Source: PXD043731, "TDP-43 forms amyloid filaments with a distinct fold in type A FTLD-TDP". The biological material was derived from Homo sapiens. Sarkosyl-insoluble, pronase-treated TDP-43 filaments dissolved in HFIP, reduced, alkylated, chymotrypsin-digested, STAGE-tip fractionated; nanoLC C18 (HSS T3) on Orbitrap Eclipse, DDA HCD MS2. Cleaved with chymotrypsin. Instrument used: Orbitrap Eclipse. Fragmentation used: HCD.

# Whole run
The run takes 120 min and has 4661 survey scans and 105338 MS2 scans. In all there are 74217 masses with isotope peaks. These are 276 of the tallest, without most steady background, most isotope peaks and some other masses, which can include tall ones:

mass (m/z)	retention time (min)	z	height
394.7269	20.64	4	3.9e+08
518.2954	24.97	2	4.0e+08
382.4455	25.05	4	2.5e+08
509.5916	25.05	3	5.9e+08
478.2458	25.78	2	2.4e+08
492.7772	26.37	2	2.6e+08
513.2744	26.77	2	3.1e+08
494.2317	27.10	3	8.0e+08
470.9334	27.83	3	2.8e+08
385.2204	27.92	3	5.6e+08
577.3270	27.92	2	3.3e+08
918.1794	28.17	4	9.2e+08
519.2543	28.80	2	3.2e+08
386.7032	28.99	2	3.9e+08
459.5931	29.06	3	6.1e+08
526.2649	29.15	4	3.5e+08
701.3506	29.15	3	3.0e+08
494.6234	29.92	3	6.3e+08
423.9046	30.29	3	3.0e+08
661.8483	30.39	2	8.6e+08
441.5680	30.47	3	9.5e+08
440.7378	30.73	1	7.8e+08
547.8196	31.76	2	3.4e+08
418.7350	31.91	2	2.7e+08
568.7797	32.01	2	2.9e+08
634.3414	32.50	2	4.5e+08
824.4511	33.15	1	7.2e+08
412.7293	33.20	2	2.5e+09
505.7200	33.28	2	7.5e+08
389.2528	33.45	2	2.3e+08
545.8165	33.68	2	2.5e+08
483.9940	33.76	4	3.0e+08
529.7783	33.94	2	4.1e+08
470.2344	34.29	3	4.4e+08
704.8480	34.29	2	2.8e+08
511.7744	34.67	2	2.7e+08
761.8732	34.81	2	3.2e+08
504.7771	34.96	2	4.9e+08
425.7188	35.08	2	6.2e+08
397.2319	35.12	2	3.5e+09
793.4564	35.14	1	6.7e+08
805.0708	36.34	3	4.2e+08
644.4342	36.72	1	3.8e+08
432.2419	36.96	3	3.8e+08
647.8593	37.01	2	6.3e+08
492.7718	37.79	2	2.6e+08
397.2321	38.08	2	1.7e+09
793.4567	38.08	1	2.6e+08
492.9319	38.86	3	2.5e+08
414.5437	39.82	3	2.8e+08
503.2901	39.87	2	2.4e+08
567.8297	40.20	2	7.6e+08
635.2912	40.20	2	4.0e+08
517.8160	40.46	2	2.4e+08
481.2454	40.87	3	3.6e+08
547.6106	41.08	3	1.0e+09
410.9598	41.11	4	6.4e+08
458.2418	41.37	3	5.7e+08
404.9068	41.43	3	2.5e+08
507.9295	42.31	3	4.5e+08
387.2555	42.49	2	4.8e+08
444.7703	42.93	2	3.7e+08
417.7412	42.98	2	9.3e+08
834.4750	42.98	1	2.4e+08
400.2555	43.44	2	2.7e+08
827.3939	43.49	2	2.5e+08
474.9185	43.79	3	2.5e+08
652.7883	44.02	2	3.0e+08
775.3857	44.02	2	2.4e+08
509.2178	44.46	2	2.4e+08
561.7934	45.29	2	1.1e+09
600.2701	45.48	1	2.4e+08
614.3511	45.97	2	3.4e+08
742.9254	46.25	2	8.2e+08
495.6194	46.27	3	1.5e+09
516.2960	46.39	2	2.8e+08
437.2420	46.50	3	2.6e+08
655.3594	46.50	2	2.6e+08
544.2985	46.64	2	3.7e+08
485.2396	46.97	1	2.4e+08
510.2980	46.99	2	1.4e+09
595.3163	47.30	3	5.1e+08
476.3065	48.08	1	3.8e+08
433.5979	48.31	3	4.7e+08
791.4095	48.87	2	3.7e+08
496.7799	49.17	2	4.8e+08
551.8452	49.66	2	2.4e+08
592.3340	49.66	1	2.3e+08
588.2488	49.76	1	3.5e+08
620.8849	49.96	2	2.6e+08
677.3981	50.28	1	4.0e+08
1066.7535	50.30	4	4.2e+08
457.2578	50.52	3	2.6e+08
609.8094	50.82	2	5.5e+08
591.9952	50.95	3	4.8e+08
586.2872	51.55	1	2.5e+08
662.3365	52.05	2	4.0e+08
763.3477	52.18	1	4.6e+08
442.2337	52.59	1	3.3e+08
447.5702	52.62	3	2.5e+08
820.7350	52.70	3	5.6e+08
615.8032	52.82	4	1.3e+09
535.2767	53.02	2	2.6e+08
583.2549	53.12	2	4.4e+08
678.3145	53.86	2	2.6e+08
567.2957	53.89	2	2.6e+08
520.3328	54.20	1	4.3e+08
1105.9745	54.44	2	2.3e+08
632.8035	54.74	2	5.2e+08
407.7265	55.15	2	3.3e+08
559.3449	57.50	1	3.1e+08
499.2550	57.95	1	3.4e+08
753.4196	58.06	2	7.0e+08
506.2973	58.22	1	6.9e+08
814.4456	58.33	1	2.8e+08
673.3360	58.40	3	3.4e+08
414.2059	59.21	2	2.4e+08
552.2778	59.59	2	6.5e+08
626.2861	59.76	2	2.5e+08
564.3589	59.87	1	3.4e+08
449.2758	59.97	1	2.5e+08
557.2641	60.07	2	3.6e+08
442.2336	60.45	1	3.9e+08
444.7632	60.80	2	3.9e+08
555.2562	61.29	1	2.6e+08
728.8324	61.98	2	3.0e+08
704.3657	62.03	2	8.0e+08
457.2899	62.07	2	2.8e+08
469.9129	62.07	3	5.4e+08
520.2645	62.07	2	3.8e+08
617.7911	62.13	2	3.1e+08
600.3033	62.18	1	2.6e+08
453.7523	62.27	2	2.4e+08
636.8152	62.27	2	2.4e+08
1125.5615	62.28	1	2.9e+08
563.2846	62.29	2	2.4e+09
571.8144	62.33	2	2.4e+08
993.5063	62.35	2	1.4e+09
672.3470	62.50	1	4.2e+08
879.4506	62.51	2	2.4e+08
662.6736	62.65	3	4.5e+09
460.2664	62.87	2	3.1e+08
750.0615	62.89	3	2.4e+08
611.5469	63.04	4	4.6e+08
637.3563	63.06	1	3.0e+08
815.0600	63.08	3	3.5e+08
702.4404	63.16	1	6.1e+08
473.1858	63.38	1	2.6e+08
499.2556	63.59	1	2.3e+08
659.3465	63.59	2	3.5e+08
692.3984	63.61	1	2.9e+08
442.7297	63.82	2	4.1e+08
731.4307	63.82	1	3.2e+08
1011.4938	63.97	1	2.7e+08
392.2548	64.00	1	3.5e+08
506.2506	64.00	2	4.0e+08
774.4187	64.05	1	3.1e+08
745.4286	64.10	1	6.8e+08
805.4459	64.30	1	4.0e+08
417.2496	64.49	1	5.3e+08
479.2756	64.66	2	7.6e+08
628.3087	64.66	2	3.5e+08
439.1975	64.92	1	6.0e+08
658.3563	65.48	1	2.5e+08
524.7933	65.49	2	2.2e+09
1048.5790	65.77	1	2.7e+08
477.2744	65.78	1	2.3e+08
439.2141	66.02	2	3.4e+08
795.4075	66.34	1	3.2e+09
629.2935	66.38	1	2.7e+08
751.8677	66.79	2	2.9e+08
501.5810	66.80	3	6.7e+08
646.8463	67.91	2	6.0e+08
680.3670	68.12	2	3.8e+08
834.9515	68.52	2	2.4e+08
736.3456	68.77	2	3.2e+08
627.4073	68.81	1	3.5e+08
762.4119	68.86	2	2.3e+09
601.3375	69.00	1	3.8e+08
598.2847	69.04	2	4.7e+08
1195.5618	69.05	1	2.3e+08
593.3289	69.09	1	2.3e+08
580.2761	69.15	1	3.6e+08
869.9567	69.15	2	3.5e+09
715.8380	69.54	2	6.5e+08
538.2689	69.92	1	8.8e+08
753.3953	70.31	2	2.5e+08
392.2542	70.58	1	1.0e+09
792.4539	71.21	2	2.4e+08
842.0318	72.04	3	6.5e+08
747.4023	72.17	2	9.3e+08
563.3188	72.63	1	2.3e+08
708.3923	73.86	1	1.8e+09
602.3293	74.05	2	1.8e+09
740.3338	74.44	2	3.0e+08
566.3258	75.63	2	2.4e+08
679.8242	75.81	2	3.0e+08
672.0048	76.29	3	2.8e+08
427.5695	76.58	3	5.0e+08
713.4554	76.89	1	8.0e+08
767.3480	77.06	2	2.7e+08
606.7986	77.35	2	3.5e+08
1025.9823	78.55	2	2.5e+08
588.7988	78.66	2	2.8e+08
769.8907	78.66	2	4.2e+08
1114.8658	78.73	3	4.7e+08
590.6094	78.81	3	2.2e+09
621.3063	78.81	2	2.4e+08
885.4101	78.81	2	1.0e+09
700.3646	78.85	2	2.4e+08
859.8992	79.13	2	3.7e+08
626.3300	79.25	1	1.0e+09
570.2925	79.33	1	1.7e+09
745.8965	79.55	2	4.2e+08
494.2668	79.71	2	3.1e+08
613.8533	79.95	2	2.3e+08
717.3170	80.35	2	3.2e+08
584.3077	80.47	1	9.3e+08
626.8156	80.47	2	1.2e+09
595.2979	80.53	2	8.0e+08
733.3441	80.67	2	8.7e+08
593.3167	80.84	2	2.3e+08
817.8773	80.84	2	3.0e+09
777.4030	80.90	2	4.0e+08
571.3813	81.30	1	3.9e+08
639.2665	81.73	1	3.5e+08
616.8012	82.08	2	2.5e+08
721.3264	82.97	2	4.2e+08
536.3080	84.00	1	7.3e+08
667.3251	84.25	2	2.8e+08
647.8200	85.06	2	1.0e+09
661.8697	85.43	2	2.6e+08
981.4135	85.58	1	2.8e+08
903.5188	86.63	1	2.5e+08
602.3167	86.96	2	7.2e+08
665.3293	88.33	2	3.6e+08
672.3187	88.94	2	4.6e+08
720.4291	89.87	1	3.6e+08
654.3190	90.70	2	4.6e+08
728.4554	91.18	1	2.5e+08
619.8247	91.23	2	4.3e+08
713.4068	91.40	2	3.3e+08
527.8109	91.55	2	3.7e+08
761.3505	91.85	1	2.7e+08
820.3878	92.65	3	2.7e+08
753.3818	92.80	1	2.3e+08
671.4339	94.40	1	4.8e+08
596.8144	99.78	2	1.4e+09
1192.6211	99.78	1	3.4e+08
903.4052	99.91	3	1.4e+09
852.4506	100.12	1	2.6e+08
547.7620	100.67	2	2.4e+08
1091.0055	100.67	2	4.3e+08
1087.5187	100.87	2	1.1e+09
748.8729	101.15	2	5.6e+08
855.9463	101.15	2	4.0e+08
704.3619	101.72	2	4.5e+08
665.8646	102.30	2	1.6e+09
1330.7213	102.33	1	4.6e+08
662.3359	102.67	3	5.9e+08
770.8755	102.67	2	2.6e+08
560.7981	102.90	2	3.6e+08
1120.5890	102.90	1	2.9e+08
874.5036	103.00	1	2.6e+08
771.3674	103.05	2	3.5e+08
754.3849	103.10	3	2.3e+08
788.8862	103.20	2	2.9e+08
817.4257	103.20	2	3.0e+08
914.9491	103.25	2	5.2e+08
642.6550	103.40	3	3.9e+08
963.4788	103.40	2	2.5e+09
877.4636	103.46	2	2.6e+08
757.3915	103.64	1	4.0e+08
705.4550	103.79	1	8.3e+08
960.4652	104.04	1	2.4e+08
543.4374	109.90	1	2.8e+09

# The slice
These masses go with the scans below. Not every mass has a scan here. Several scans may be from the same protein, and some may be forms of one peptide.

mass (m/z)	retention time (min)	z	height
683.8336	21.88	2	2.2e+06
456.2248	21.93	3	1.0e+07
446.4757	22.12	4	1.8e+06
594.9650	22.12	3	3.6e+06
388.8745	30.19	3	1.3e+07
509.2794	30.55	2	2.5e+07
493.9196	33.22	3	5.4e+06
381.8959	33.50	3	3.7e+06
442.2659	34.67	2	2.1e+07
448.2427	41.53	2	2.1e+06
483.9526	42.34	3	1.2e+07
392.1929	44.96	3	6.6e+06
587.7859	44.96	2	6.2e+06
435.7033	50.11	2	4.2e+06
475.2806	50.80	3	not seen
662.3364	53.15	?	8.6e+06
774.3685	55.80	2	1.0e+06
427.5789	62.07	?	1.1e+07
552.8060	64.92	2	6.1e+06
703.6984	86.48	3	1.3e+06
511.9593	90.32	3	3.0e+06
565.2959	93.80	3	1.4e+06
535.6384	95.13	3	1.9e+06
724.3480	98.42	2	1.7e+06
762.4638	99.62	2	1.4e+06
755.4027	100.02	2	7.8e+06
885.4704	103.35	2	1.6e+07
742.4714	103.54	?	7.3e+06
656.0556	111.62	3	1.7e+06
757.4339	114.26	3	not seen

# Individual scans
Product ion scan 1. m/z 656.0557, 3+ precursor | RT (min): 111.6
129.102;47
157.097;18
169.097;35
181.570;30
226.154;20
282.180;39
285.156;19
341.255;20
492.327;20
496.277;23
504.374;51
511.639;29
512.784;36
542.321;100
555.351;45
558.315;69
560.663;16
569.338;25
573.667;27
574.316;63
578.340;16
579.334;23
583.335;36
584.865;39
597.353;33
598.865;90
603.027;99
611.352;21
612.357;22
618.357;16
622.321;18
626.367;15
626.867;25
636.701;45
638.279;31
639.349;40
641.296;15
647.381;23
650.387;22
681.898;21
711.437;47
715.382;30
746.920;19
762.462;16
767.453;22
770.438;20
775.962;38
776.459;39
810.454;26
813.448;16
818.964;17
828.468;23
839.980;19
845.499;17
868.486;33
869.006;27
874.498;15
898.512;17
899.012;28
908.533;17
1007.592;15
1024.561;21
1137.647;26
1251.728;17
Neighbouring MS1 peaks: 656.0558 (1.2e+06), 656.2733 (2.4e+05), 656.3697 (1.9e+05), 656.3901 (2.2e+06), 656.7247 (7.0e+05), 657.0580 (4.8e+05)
Rank 1: K[Trimethyl]GIVDC[Carbamidomethyl]IVRIPKEQGVL (moderate)
Source protein: ADP/ATP translocase 3 (SLC25A6, P12236), if the peptide is right
Ions assigned:
m/z 542.321: b9++
m/z 598.865: b10++
m/z 711.437: b12++
m/z 555.351: b5
m/z 639.349: internal-PKEQGV
m/z 776.459: b13++ 13C
m/z 775.962: b13++
m/z 868.486: b15++
m/z 715.382: b6
m/z 899.012: y16++ 13C
m/z 810.454: b7-H2O
m/z 828.468: b7
m/z 647.381: b11++
m/z 650.387: p-NH3+++
m/z 767.453: b13-NH3++
m/z 770.438: y7
m/z 341.255: b3
m/z 285.156: internal-QGV
m/z 839.980: b14++
m/z 898.512: y16++
m/z 813.448: y14++

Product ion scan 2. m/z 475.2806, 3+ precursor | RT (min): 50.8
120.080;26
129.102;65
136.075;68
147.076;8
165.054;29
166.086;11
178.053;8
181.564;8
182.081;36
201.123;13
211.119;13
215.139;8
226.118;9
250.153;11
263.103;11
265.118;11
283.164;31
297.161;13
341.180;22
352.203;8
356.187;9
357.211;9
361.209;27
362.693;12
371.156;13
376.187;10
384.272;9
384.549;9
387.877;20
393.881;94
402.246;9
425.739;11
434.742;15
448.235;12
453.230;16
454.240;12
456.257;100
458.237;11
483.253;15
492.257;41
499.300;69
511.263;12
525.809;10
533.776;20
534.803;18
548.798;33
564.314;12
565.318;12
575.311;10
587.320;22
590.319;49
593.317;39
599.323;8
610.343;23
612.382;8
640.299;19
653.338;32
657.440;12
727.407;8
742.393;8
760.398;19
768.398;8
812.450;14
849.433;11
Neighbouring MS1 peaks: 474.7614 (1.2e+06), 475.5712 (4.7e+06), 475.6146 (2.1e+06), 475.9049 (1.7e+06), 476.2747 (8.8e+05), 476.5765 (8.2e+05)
Rank 1: IKSIPASDLPQVR (strong)
Source protein: Unconventional myosin-Id (MYO1D, O94832)
Ions assigned:
m/z 499.300: y4
m/z 483.253: y9-NH3++
m/z 812.450: b8
m/z 250.153: y4++
m/z 402.246: y3
m/z 612.382: y5
m/z 727.407: y6

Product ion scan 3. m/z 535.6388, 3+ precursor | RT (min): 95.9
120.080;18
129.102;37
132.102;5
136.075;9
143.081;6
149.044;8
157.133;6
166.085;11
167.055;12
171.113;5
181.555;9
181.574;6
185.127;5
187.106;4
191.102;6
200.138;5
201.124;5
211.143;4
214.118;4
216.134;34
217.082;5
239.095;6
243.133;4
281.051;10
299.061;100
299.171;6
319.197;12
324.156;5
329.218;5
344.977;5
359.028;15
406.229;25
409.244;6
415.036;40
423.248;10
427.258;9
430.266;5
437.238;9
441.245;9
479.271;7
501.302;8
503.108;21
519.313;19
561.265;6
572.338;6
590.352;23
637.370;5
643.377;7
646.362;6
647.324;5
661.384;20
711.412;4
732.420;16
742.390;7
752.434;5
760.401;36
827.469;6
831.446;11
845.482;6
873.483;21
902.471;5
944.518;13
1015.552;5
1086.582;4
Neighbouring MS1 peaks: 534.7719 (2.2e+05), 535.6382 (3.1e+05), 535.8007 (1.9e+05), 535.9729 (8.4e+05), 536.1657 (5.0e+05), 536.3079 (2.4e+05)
Rank 1: AKDFLAGGIAAAISKTA (very strong)
Source protein: ADP/ATP translocase 3 (SLC25A6, P12236)
Ions assigned:
m/z 760.401: b8
m/z 406.229: y4
m/z 590.352: y6
m/z 873.483: b9
m/z 661.384: y7
m/z 519.313: y5
m/z 120.080: Imm-F
m/z 732.420: y8
m/z 944.518: b10
m/z 319.197: y3
m/z 437.238: b9++
m/z 501.302: y5-H2O
m/z 742.390: b8-H2O
m/z 643.377: y7-H2O
m/z 845.482: a9
m/z 299.171: internal-LAGG
m/z 646.362: b6
m/z 572.338: y13++
m/z 191.102: y2
m/z 200.138: b2
m/z 329.218: internal-ISK
m/z 1015.552: b11
m/z 430.266: internal-ISKT
m/z 637.370: y14-NH3++
m/z 1086.582: b12
m/z 214.118: internal-AAA

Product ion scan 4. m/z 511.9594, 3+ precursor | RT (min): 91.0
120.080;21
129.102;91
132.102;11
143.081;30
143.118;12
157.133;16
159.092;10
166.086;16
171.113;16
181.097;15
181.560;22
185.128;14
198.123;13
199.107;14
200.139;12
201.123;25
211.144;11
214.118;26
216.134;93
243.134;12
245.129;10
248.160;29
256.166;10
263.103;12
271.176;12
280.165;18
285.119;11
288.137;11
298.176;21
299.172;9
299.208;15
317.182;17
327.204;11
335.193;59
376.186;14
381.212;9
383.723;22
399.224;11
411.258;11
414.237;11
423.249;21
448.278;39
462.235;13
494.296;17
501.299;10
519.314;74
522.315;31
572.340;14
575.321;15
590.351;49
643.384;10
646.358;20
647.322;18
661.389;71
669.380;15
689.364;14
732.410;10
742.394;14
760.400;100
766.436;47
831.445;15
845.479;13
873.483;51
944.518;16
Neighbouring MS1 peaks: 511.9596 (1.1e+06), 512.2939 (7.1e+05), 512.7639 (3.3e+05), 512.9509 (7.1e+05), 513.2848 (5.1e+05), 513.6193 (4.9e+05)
Compared with scan 3, the neutral mass is about 71.04 Da lighter. Recurring here: that scan's b2, b6, b8, b9 and b10. Shifted by that mass: scan 3's y3 to 248.160 (y2 here), y4 to 335.193 (y3 here), y5 to 448.278 (y4 here), y6 to 519.314 (y5 here), y7 to 590.351 (y6 here).
Rank 1: AKDFLAGGIAAAISKT (very strong)
Source protein: ADP/ATP translocase 3 (SLC25A6, P12236)
Ions assigned:
m/z 760.400: b8
m/z 216.134: internal-SK
m/z 519.314: y5
m/z 661.389: y7
m/z 335.193: y3
m/z 873.483: b9
m/z 590.351: y6
m/z 448.278: y4
m/z 143.081: internal-AA
m/z 248.160: y2
m/z 214.118: internal-AAA
m/z 201.123: internal-IS
m/z 120.080: Imm-F
m/z 646.358: b6
m/z 317.182: y3-H2O
m/z 944.518: b10
m/z 171.113: internal-GI
m/z 157.133: internal-LA-CO
m/z 575.321: b5
m/z 572.340: y6-H2O
m/z 742.394: b8-H2O
m/z 185.128: internal-LA
m/z 376.186: internal-DFL
m/z 198.123: internal-SK-H2O
m/z 462.235: b4
m/z 200.139: b2
m/z 143.118: internal-GI-CO
m/z 263.103: internal-DF
m/z 327.204: internal-IAAA
m/z 643.384: y7-H2O
m/z 732.410: a8
m/z 501.299: y5-H2O
m/z 256.166: internal-IAA
m/z 299.172: internal-LAGG

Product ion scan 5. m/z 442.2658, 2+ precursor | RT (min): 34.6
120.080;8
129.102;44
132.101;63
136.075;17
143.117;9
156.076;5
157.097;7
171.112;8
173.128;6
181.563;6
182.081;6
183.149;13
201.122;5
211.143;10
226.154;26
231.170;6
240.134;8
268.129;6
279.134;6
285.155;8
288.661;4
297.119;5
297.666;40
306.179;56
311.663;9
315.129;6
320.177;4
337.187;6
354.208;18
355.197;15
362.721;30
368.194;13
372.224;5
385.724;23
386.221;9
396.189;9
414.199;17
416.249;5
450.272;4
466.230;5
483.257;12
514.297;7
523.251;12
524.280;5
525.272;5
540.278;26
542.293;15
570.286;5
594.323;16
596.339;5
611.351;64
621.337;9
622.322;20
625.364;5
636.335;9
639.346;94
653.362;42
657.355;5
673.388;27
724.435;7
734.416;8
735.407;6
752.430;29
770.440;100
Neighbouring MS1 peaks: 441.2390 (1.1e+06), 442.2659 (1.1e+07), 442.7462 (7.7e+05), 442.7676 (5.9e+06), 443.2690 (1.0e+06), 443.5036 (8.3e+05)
Rank 1: IPKEQGVL (very strong)
Source protein: ADP/ATP translocase 3 (SLC25A6, P12236) (or a close relative)
Ions assigned:
m/z 770.440: y7
m/z 639.346: internal-PKEQGV
m/z 132.101: y1
m/z 653.362: b6
m/z 752.430: b7
m/z 673.388: y6
m/z 540.278: internal-PKEQG
m/z 385.724: y7++
m/z 414.199: internal-EQGV
m/z 355.197: internal-PKE
m/z 183.149: a2
m/z 483.257: internal-PKEQ
m/z 211.143: b2
m/z 636.335: b6-NH3
m/z 285.155: internal-QGV
m/z 734.416: b7-H2O
m/z 724.435: a7
m/z 315.129: internal-EQG
m/z 231.170: y2
m/z 735.407: b7-NH3
m/z 337.187: internal-PKE-H2O
m/z 596.339: b5
m/z 625.364: a6
m/z 416.249: y4
m/z 297.119: internal-EQG-H2O
m/z 450.272: b4-H2O

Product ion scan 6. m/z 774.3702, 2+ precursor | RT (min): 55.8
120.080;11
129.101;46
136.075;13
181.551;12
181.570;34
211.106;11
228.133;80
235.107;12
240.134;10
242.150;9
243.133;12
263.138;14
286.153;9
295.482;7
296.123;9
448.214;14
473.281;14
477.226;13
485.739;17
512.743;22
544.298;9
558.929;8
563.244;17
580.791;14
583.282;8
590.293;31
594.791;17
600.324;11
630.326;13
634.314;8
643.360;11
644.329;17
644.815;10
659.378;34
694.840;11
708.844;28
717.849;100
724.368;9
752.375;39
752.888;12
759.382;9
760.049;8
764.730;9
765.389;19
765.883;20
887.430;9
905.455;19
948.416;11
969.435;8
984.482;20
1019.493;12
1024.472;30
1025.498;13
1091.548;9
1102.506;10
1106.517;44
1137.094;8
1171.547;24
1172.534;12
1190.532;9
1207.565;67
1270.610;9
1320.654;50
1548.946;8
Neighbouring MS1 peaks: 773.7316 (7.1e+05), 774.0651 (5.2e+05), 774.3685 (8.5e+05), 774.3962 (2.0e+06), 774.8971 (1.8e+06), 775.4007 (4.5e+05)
Rank 1: DFKGDPIGGHINNY at M+1 (weak)
Source protein: Unconventional myosin-Id (MYO1D, O94832), if the peptide is right
Ions assigned:
m/z 1024.472: b10
m/z 512.743: b10++
m/z 984.482: y9
m/z 563.244: b5
m/z 448.214: b4
m/z 136.075: Imm-Y
m/z 235.107: a2
m/z 120.080: Imm-F
m/z 296.123: y2
m/z 887.430: b9

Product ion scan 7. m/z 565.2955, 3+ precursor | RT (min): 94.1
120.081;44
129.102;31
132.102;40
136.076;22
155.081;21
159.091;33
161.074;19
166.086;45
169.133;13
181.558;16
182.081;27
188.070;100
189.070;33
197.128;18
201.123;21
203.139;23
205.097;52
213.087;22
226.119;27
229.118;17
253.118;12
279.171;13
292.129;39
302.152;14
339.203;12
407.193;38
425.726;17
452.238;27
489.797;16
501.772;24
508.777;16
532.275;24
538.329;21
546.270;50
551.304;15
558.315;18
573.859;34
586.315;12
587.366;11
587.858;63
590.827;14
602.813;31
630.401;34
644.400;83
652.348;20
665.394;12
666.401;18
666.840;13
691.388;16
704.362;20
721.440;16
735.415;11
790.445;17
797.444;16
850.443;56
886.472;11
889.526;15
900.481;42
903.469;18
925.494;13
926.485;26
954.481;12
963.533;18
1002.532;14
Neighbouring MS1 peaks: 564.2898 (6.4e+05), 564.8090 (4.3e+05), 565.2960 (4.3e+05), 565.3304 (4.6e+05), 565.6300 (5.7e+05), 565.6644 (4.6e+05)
Rank 1: GMLPDPKNTHIVVSW (very strong)
Source protein: ADP/ATP translocase 3 (SLC25A6, P12236)
Ions assigned:
m/z 205.097: y1
m/z 546.270: b10++
m/z 292.129: y2
m/z 189.070: b2
m/z 159.091: Imm-W
m/z 602.813: b11++
m/z 652.348: b12++
m/z 161.074: a2
m/z 302.152: b3
m/z 590.827: y10++
m/z 954.481: b9

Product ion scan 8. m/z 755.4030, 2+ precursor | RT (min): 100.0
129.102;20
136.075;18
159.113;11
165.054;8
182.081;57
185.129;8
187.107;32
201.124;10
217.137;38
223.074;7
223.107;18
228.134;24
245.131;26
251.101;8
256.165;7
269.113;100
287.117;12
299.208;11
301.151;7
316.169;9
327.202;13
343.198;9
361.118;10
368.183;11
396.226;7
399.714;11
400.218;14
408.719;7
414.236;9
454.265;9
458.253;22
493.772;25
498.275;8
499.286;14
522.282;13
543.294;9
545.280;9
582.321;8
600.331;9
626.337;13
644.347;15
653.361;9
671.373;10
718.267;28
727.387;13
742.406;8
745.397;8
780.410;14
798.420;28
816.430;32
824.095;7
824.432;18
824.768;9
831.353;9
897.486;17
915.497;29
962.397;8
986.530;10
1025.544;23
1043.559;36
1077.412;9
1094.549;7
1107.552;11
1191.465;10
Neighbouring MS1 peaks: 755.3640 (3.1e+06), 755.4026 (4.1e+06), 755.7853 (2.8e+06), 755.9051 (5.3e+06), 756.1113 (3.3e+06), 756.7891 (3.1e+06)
Rank 1: MIAQTVTAVAGVVSY (very strong)
Source protein: ADP/ATP translocase 3 (SLC25A6, P12236)
Ions assigned:
m/z 269.113: y2
m/z 182.081: y1
m/z 217.137: a2
m/z 1043.559: b11
m/z 816.430: b8
m/z 187.107: internal-VS
m/z 915.497: b9
m/z 798.420: b8-H2O
m/z 245.131: b2
m/z 228.134: internal-VAG
m/z 1025.544: b11-H2O
m/z 136.075: Imm-Y
m/z 897.486: b9-H2O
m/z 644.347: b6
m/z 400.218: internal-AQTV
m/z 727.387: b7-H2O
m/z 626.337: b6-H2O
m/z 327.202: internal-VAGV
m/z 368.183: y3
m/z 159.113: internal-VS-CO
m/z 986.530: b10
m/z 201.124: internal-TV
m/z 316.169: b3
m/z 343.198: internal-TAVA
m/z 545.280: b5
m/z 414.236: internal-IAQT
m/z 745.397: b7
m/z 251.101: y2-H2O
m/z 185.129: internal-IA
m/z 301.151: internal-AQT
m/z 256.165: internal-GVV

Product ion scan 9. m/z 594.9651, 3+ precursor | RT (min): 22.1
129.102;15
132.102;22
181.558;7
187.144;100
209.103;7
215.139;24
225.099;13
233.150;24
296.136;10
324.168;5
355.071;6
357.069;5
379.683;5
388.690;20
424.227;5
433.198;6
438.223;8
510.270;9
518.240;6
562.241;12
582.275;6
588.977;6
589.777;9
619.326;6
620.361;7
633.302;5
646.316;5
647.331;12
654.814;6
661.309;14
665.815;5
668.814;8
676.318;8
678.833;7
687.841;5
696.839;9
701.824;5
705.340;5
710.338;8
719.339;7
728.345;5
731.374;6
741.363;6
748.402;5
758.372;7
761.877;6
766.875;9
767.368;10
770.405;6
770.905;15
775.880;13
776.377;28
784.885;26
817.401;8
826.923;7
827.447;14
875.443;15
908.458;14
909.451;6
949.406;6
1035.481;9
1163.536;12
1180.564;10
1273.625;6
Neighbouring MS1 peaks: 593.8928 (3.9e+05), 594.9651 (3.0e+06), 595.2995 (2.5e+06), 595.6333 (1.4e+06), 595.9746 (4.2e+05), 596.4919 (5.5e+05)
Rank 1: TLSHAHEVC[Carbamidomethyl]QKTSATL (very strong)
Source protein: Disks large-associated protein 4 (DLGAP4, Q9Y2H0)
Ions assigned:
m/z 187.144: a2
m/z 776.377: b7
m/z 784.885: y14++
m/z 233.150: y2
m/z 215.139: b2
m/z 132.102: y1
m/z 388.690: b7++
m/z 875.443: b8
m/z 908.458: y8
m/z 225.099: internal-SH
m/z 775.880: b14++
m/z 1163.536: b10
m/z 647.331: b6
m/z 767.368: b14-NH3++
m/z 296.136: internal-SHA
m/z 510.270: b5
m/z 766.875: b14-H2O++
m/z 696.839: b12++
m/z 1035.481: b9
m/z 438.223: b8++
m/z 817.401: b15-H2O++
m/z 620.361: y6
m/z 758.372: b7-H2O
m/z 209.103: internal-HA
m/z 582.275: b10++
m/z 1273.625: y11
m/z 518.240: b9++
m/z 741.363: y13++
m/z 433.198: internal-SHAH
m/z 687.841: b12-H2O++
m/z 324.168: b6++
m/z 646.316: b11++
m/z 379.683: b7-H2O++

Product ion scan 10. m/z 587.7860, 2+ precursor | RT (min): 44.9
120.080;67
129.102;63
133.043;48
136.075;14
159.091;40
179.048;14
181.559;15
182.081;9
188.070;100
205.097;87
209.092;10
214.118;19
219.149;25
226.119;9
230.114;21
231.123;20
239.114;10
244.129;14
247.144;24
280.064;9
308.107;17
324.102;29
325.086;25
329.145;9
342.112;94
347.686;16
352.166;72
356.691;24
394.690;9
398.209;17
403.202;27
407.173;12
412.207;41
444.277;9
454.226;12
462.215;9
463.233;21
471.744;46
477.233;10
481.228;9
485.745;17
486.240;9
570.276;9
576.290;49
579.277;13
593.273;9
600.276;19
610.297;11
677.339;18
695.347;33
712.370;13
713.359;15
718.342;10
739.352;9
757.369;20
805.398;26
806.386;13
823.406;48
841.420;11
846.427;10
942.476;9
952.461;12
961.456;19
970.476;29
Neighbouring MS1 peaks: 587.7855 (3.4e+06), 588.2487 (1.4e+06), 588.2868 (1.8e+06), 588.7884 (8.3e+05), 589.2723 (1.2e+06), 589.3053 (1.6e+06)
Rank 1: GGVDKHTQFW (very strong)
Source protein: ADP/ATP translocase 3 (SLC25A6, P12236)
Ions assigned:
m/z 205.097: y1
m/z 352.166: y2
m/z 120.080: Imm-F
m/z 576.290: b6-H2O
m/z 823.406: b8
m/z 412.207: b8++
m/z 159.091: Imm-W
m/z 695.347: b7
m/z 970.476: b9
m/z 403.202: b8-H2O++
m/z 805.398: b8-H2O
m/z 230.114: internal-TQ
m/z 214.118: b3
m/z 961.456: y7
m/z 677.339: b7-H2O
m/z 485.745: b9++
m/z 244.129: internal-DK
m/z 806.386: b8-NH3
m/z 579.277: p-NH3++
m/z 952.461: b9-H2O
m/z 846.427: y6
m/z 239.114: internal-HT
m/z 477.233: b9-NH3++
m/z 329.145: b4
m/z 462.215: y3-H2O
m/z 481.228: y7++
m/z 942.476: a9

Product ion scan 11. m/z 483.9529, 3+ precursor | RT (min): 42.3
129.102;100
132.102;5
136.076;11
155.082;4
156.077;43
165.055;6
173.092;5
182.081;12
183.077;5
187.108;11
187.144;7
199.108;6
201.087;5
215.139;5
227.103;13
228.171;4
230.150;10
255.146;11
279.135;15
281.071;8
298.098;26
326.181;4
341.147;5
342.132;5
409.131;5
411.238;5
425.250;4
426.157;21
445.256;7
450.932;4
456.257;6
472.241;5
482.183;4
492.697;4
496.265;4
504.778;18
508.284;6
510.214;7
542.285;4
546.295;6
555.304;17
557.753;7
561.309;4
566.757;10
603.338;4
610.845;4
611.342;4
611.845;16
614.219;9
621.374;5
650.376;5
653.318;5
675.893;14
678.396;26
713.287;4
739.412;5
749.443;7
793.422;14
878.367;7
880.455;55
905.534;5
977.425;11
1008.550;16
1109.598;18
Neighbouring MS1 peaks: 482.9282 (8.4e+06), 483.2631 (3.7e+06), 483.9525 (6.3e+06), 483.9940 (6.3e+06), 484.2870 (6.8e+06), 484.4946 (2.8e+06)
Rank 1: VKITKSDGIRGLY (very strong)
Source protein: ADP/ATP translocase 3 (SLC25A6, P12236)
Ions assigned:
m/z 880.455: y8
m/z 678.396: y6
m/z 504.778: y9++
m/z 1109.598: y10
m/z 555.304: y10++
m/z 1008.550: y9
m/z 611.845: y11++
m/z 793.422: y7
m/z 675.893: y12++
m/z 182.081: y1
m/z 136.076: Imm-Y
m/z 508.284: y4
m/z 546.295: y10-H2O++
m/z 621.374: y5
m/z 228.171: b2
m/z 496.265: y9-NH3++
m/z 450.932: y12+++
m/z 603.338: y11-NH3++

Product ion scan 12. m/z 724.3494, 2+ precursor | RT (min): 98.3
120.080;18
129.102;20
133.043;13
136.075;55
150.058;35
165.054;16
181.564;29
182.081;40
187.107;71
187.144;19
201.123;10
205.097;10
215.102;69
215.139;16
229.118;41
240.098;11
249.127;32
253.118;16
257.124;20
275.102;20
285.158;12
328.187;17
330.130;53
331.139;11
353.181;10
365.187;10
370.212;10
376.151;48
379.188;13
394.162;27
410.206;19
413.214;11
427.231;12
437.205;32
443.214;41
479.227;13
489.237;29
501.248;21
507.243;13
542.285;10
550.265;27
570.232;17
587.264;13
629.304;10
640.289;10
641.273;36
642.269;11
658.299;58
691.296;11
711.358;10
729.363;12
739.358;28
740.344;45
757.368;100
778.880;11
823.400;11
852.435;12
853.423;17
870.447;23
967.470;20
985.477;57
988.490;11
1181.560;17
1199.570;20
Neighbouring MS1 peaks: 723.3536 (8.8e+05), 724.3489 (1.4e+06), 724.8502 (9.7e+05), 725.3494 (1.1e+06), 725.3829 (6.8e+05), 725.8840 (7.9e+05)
Rank 1: QQLGC[Carbamidomethyl]AVIDVDVM (very strong)
Source protein: Dephospho-CoA kinase domain-containing protein (DCAKD, Q8WVC6)
Ions assigned:
m/z 757.368: b7
m/z 658.299: b6
m/z 985.477: b9
m/z 330.130: internal-DVD
m/z 740.344: b7-NH3
m/z 443.214: internal-IDVD
m/z 641.273: b6-NH3
m/z 150.058: y1
m/z 249.127: y2
m/z 739.358: b7-H2O
m/z 870.447: b8
m/z 257.124: b2
m/z 967.470: b9-H2O
m/z 1199.570: b11
m/z 410.206: b4-NH3
m/z 1181.560: b11-H2O
m/z 853.423: b8-NH3
m/z 328.187: internal-VID
m/z 570.232: b5-NH3
m/z 587.264: b5
m/z 133.043: Imm-C(cam)
m/z 852.435: b8-H2O
m/z 427.231: b4
m/z 240.098: b2-NH3
m/z 353.181: b3-NH3
m/z 370.212: b3
m/z 640.289: b6-H2O

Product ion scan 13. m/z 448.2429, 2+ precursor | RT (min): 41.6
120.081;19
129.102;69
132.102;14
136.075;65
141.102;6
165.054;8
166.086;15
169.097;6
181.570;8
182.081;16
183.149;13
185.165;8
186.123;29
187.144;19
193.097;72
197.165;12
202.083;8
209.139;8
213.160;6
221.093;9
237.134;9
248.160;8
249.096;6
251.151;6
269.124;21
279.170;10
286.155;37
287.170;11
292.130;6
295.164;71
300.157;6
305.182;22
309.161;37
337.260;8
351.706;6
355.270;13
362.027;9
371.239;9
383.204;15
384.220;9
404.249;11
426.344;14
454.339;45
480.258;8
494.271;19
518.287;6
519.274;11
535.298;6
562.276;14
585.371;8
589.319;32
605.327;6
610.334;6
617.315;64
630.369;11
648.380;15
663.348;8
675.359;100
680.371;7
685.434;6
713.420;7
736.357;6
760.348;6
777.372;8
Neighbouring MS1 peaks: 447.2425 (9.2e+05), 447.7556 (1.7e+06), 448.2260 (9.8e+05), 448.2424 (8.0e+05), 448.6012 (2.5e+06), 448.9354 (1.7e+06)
Rank 1: ERPPHLF (very strong)
Source protein: Unconventional myosin-Id (MYO1D, O94832)
Ions assigned:
m/z 617.315: b5
m/z 309.161: b5++
m/z 589.319: a5
m/z 269.124: b2-NH3
m/z 120.081: Imm-F
m/z 166.086: y1
m/z 383.204: b3
m/z 279.170: y2
m/z 480.258: b4
m/z 610.334: y5
m/z 300.157: b5-H2O++

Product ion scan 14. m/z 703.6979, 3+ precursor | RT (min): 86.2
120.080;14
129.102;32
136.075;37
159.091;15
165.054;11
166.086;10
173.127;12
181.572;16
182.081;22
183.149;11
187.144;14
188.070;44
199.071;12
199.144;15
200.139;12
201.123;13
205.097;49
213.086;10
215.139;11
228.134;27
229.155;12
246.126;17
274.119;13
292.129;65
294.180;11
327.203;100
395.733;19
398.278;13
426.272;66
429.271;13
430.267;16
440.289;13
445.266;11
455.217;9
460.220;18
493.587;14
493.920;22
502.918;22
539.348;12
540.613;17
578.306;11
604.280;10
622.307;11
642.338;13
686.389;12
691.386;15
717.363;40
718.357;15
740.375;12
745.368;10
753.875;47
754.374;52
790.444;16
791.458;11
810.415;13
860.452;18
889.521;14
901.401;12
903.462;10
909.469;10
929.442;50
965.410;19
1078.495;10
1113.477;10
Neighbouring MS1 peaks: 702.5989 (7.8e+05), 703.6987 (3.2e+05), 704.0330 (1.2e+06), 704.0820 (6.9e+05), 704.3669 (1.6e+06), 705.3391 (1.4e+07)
Relative to scan 7, the neutral mass is about 415.21 Da heavier. Shared peaks include scan 7's y1 and y2. Shifted by that mass, divided by the ion's charge: that scan's b2 to 604.280 (b6 here), b3 to 717.363 (b7 here), b10++ to 753.875 (b14++ here), b11++ to 810.415 (b15++ here).
Rank 1: DTAKGMLPDPKNTHIVVSW (strong)
Source protein: ADP/ATP translocase 3 (SLC25A6, P12236)
Ions assigned:
m/z 292.129: y2
m/z 754.374: b14++ 13C
m/z 929.442: b9
m/z 205.097: y1
m/z 753.875: b14++
m/z 717.363: b7
m/z 691.386: internal-PKNTHI
m/z 159.091: Imm-W
m/z 810.415: b15++
m/z 274.119: y2-H2O
m/z 199.071: b2-H2O
m/z 578.306: internal-PKNTH
m/z 604.280: b6
m/z 745.368: b14-NH3++

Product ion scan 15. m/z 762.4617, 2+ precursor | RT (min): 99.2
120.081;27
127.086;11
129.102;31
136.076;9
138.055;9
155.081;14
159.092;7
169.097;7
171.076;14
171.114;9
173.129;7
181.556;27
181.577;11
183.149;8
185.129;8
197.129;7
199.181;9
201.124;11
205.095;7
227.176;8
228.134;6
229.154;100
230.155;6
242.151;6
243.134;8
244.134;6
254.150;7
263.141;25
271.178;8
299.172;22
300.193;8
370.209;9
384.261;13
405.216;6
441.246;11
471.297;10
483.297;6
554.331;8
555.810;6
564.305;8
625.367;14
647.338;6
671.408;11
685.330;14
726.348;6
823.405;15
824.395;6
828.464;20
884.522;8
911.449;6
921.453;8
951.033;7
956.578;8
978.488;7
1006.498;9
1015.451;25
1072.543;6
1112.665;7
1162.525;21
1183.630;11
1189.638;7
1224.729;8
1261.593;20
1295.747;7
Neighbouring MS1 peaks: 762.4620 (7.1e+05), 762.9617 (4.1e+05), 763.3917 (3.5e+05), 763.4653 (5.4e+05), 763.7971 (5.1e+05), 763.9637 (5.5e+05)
Rank 1: LAGGIAAAISKTAVAPI (very strong)
Source protein: ADP/ATP translocase 3 (SLC25A6, P12236)
Ions assigned:
m/z 229.154: y2
m/z 299.172: b4
m/z 625.367: b8
m/z 1224.729: b14
m/z 271.178: a4
m/z 554.331: b7
m/z 300.193: y3
m/z 185.129: b2
m/z 1295.747: b15
m/z 1112.665: y12
m/z 228.134: internal-GGI
m/z 483.297: b6
m/z 242.151: b3

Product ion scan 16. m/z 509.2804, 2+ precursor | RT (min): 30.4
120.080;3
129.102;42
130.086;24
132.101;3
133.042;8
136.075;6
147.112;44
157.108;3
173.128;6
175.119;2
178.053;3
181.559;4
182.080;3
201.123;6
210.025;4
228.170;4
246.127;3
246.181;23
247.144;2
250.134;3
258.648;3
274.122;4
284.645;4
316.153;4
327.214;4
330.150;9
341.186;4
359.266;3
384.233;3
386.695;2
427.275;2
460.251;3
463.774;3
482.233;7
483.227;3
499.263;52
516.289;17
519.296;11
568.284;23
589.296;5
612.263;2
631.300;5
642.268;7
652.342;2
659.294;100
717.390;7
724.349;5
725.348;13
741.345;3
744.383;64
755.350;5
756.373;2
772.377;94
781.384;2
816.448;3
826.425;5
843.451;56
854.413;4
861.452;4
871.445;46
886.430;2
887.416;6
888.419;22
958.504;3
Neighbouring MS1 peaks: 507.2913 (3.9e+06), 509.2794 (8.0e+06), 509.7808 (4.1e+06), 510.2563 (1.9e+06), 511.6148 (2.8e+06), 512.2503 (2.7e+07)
Rank 1: RGLGDC[Carbamidomethyl]LVK (very strong)
Source protein: ADP/ATP translocase 3 (SLC25A6, P12236) (or a close relative)
Ions assigned:
m/z 659.294: b6
m/z 772.377: b7
m/z 744.383: a7
m/z 843.451: a8
m/z 499.263: b5
m/z 871.445: b8
m/z 147.112: y1
m/z 129.102: y1-H2O
m/z 130.086: y1-NH3
m/z 246.181: y2
m/z 519.296: y4
m/z 330.150: b6++
m/z 133.042: Imm-C(cam)
m/z 482.233: b5-NH3
m/z 642.268: b6-NH3
m/z 631.300: a6
m/z 755.350: b7-NH3
m/z 861.452: y8
m/z 228.170: y2-H2O
m/z 854.413: b8-NH3
m/z 327.214: b3
m/z 274.122: internal-C[Carbamidomethyl]L
m/z 250.134: b5++
m/z 384.233: b4
m/z 359.266: y3
m/z 246.127: internal-C[Carbamidomethyl]L-CO
m/z 386.695: b7++

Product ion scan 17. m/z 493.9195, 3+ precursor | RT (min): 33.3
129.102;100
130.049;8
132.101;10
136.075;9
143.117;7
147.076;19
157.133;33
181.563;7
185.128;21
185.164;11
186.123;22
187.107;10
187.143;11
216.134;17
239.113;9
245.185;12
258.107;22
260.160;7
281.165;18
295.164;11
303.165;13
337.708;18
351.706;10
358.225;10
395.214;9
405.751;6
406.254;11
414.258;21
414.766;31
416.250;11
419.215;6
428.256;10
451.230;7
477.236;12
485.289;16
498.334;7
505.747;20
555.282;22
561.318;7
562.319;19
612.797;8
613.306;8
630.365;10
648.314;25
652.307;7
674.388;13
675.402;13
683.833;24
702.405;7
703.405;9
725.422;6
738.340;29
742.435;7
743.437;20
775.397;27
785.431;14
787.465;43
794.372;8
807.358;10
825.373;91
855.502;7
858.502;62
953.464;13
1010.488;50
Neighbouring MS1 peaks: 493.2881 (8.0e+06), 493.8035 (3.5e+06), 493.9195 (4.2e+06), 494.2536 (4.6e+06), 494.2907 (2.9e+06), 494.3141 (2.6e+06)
Rank 1: LAADVGKSGTEREF (very strong)
Source protein: ADP/ATP translocase 3 (SLC25A6, P12236)
Ions assigned:
m/z 825.373: y7
m/z 1010.488: y9
m/z 157.133: a2
m/z 738.340: y6
m/z 648.314: y12++
m/z 683.833: y13++
m/z 258.107: internal-AAD
m/z 555.282: y10++
m/z 185.128: b2
m/z 505.747: y9++
m/z 953.464: y8
m/z 477.236: y8++
m/z 807.358: y7-H2O
m/z 612.797: y11++
m/z 451.230: y3

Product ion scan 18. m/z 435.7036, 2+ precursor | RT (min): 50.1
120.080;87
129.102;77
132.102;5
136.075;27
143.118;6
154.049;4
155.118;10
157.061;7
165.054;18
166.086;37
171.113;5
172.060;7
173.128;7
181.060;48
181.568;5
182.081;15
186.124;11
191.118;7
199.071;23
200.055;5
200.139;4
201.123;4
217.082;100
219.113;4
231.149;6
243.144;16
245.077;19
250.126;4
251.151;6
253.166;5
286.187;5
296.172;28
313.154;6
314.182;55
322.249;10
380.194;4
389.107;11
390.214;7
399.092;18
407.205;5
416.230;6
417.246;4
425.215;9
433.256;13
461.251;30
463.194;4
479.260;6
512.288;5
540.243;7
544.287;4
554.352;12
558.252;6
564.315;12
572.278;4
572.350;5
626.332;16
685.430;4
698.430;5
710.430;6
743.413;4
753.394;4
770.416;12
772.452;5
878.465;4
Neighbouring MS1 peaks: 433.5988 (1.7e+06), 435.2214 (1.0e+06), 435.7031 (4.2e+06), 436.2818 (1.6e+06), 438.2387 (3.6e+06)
Rank 1: DEGGKAFF (weak)
Source protein: ADP/ATP translocase 3 (SLC25A6, P12236) (or a close relative), if the peptide is right
Ions assigned:
m/z 217.082: a2
m/z 120.080: Imm-F
m/z 314.182: internal-GGKA
m/z 166.086: y1
m/z 245.077: b2
m/z 626.332: y6
m/z 243.144: internal-GGK
m/z 540.243: b6-H2O
m/z 558.252: b6
m/z 313.154: y2
m/z 512.288: y4

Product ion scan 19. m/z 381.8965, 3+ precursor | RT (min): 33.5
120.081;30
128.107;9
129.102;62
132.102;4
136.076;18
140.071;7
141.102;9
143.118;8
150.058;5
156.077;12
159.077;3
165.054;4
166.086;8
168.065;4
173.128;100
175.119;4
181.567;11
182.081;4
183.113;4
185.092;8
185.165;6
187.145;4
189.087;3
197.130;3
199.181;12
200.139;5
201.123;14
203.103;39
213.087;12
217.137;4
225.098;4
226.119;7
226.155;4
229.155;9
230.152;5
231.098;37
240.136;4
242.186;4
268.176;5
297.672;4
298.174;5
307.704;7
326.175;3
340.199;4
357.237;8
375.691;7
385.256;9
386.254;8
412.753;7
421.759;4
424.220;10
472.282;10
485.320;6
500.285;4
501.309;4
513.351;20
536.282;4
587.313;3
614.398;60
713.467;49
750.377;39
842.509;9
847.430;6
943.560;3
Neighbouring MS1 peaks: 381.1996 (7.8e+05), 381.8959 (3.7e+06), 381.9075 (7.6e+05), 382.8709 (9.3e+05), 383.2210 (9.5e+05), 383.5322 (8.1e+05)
Rank 1: SITEVTKRPL (very strong)
Source protein: Unconventional myosin-Id (MYO1D, O94832)
Ions assigned:
m/z 173.128: a2
m/z 614.398: y5
m/z 713.467: y6
m/z 203.103: internal-TE-CO
m/z 231.098: internal-TE
m/z 513.351: y4
m/z 201.123: b2
m/z 213.087: internal-TE-H2O
m/z 472.282: y8++
m/z 842.509: y7
m/z 385.256: y3
m/z 229.155: y2
m/z 386.254: internal-TKR
m/z 357.237: y6++
m/z 412.753: y7-H2O++
m/z 307.704: y5++
m/z 485.320: internal-VTKR
m/z 230.152: internal-TK
m/z 132.102: y1
m/z 421.759: y7++
m/z 183.113: b2-H2O
m/z 943.560: y8

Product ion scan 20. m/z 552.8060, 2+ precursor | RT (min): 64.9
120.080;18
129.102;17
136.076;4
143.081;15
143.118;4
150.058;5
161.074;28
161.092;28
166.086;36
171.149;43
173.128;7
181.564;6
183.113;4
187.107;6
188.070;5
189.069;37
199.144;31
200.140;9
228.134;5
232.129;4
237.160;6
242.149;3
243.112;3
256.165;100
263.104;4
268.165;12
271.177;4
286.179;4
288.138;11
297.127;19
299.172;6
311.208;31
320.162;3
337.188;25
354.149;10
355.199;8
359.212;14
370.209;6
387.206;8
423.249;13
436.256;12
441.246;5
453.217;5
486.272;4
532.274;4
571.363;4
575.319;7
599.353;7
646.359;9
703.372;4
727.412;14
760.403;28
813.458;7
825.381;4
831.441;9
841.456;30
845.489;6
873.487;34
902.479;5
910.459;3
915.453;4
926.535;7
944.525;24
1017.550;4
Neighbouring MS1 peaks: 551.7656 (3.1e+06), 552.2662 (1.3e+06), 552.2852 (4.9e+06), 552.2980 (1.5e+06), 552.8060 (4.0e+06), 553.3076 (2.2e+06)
Against scan 4, this peptide measures about 429.26 Da lighter. The peaks in common include scan 4's b2, b5, b6, b8, b9 and b10. Moved by the same mass: that scan's y6 to 161.092 (y2 here), y7 to 232.129 (y3 here).
Rank 1: AKDFLAGGIAAA (very strong)
Source protein: ADP/ATP translocase 3 (SLC25A6, P12236)
Ions assigned:
m/z 873.487: b9
m/z 760.403: b8
m/z 161.092: y2
m/z 944.525: b10
m/z 120.080: Imm-F
m/z 143.081: y2-H2O
m/z 200.140: b2
m/z 646.359: b6
m/z 575.319: b5
m/z 845.489: a9
m/z 232.129: y3
m/z 183.113: b2-NH3
m/z 703.372: b7

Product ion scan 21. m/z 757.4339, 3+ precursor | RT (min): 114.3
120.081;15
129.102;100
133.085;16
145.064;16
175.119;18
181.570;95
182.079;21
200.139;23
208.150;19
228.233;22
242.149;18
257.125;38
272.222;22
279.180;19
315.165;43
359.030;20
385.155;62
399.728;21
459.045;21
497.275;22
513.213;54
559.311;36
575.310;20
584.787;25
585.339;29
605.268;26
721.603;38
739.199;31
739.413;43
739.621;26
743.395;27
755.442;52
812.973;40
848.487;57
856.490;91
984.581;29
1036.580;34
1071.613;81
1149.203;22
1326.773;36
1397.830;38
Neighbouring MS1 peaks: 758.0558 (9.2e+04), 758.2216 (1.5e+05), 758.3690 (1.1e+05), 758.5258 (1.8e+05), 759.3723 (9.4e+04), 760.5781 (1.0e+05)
Against scan 3, this peptide measures about 665.39 Da heavier. Shared peaks include that scan's b2. Shifted by that mass: that scan's y2 to 856.490 (y8 here), y3 to 984.581 (y9 here), y4 to 1071.613 (y10 here), y7 to 1326.773 (y13 here), y8 to 1397.830 (y14 here).
Rank 1: AKDFLAGGIAAAISKTAVAPIER (very strong)
Source protein: ADP/ATP translocase 3 (SLC25A6, P12236)
Ions assigned:
m/z 856.490: y8
m/z 1071.613: y10
m/z 848.487: y18++
m/z 755.442: y7
m/z 315.165: b3
m/z 812.973: y17++
m/z 1397.830: y14
m/z 1326.773: y13
m/z 984.581: y9
m/z 585.339: y5
m/z 200.139: b2
m/z 497.275: y4-NH3
m/z 575.310: b5
m/z 242.149: internal-LAG
m/z 175.119: y1
m/z 120.081: Imm-F

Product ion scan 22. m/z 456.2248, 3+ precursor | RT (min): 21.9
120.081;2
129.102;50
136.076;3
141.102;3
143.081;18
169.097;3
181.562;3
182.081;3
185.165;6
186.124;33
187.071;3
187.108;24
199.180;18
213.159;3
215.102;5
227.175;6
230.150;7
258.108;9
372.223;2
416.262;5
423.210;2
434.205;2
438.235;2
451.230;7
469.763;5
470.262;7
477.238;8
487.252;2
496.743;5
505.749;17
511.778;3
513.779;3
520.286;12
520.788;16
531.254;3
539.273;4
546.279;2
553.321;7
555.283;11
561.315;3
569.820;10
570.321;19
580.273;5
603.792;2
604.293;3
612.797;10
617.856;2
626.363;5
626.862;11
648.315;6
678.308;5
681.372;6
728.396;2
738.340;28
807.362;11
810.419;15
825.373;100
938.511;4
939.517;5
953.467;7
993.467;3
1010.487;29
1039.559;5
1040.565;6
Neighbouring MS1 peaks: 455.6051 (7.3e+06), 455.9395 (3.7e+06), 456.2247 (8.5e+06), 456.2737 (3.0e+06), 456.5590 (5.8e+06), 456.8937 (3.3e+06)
Against scan 17, the neutral mass is about 113.08 Da lighter. Recurring here: that scan's y7, y8, y8++, y9, y9++, y10++, y11++ and y12++.
Rank 1: AADVGKSGTEREF (very strong)
Source protein: ADP/ATP translocase 3 (SLC25A6, P12236)
Ions assigned:
m/z 825.373: y7
m/z 186.124: internal-GK
m/z 1010.487: y9
m/z 738.340: y6
m/z 187.108: internal-DV-CO
m/z 143.081: b2
m/z 505.749: y9++
m/z 555.283: y10++
m/z 807.362: y7-H2O
m/z 612.797: y11++
m/z 258.108: b3
m/z 477.238: y8++
m/z 451.230: y3
m/z 953.467: y8
m/z 648.315: y12++
m/z 580.273: y4
m/z 215.102: internal-DV
m/z 496.743: y9-H2O++
m/z 187.071: internal-AD
m/z 604.293: y11-H2O++ 13C
m/z 993.467: y9-NH3
m/z 603.792: y11-H2O++
m/z 120.081: Imm-F
m/z 434.205: y3-NH3
m/z 546.279: y10-H2O++
m/z 372.223: internal-VGKS
Probable co-eluting peptide: ILVTKEQHRQL [z=3] - b2 227.175, y3 416.262, y4 553.321, y6 810.419, y7 938.511, y8 1039.559

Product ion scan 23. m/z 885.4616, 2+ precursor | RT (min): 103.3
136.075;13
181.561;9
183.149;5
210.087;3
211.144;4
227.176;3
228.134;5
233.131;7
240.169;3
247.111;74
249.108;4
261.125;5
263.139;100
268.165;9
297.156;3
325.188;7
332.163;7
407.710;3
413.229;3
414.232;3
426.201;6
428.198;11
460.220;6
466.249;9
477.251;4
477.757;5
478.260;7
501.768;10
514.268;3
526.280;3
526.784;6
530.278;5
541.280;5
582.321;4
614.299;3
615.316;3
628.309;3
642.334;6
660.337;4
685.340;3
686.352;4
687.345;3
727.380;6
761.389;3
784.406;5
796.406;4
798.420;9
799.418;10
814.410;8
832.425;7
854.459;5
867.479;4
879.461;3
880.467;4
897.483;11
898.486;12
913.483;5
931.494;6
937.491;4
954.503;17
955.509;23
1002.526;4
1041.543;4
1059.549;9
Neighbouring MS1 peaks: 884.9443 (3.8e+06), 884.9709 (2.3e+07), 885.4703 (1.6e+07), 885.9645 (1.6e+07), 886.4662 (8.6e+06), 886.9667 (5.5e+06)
Rank 1: M[Oxidation]IAQTVTAVAGVVSYPF (very strong)
Source protein: ADP/ATP translocase 3 (SLC25A6, P12236)
Ions assigned:
m/z 263.139: y2
m/z 136.075: Imm-Y
m/z 268.165: b3-CH4SO
m/z 1059.549: b11
m/z 814.410: b8-H2O
m/z 832.425: b8
m/z 332.163: b3
m/z 233.131: a2
m/z 460.220: b4
m/z 931.494: b9
m/z 642.334: b6-H2O
m/z 426.201: y3
m/z 913.483: b9-H2O
m/z 261.125: b2
m/z 228.134: internal-VAG
m/z 660.337: b6
m/z 1041.543: b11-H2O
m/z 1002.526: b10
m/z 761.389: b7
m/z 414.232: internal-IAQT

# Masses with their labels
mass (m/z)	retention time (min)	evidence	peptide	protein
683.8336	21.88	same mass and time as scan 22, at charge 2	AADVGKSGTEREF	SLC25A6
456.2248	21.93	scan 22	AADVGKSGTEREF	SLC25A6
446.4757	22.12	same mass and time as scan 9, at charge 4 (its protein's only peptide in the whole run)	TLSHAHEVC[Carbamidomethyl]QKTSATL	DLGAP4 (rests on one peptide)
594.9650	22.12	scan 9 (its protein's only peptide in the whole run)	TLSHAHEVC[Carbamidomethyl]QKTSATL	DLGAP4 (rests on one peptide)
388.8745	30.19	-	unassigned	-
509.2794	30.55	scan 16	RGLGDC[Carbamidomethyl]LVK	SLC25A6 (or a close relative)
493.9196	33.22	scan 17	LAADVGKSGTEREF	SLC25A6
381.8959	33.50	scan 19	SITEVTKRPL	MYO1D
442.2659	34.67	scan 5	IPKEQGVL	SLC25A6 (or a close relative)
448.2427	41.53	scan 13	ERPPHLF	MYO1D
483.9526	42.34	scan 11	VKITKSDGIRGLY	SLC25A6
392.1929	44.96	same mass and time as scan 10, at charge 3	GGVDKHTQFW	SLC25A6
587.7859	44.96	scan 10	GGVDKHTQFW	SLC25A6
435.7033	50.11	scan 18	DEGGKAFF (uncertain)	SLC25A6 (or a close relative), if the peptide is right
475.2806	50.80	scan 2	IKSIPASDLPQVR	MYO1D
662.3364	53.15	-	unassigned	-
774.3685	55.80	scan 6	DFKGDPIGGHINNY at M+1 (uncertain)	MYO1D, if the peptide is right
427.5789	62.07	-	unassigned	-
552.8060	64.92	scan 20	AKDFLAGGIAAA	SLC25A6
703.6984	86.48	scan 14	DTAKGMLPDPKNTHIVVSW	SLC25A6
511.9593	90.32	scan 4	AKDFLAGGIAAAISKT	SLC25A6
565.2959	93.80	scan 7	GMLPDPKNTHIVVSW	SLC25A6
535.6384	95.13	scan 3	AKDFLAGGIAAAISKTA	SLC25A6
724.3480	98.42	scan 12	QQLGC[Carbamidomethyl]AVIDVDVM	DCAKD
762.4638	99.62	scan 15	LAGGIAAAISKTAVAPI	SLC25A6
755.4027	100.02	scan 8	MIAQTVTAVAGVVSY	SLC25A6
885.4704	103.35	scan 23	M[Oxidation]IAQTVTAVAGVVSYPF	SLC25A6
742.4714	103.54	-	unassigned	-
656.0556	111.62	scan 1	K[Trimethyl]GIVDC[Carbamidomethyl]IVRIPKEQGVL (uncertain)	SLC25A6, if the peptide is right
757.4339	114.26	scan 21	AKDFLAGGIAAAISKTAVAPIER	SLC25A6

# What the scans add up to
- Scans 2, 13 and 19: 3 peptides of Unconventional myosin-Id (MYO1D, O94832). These scans cover residues 73-79, 553-562 and 789-801 of its 1006 residues. Scan 6 may belong here too.
- Scans 3, 4, 5, 7, 8, 10, 11, 14, 15, 16, 17, 20, 21, 22 and 23: 15 peptides of ADP/ATP translocase 3 (SLC25A6, P12236). These scans cover residues 9-31, 61-68, 101-110, 141-174 and 196-231 of its 298 residues. 2 of the peptides could also come from a close relative. Scans 1 and 18 may belong here too.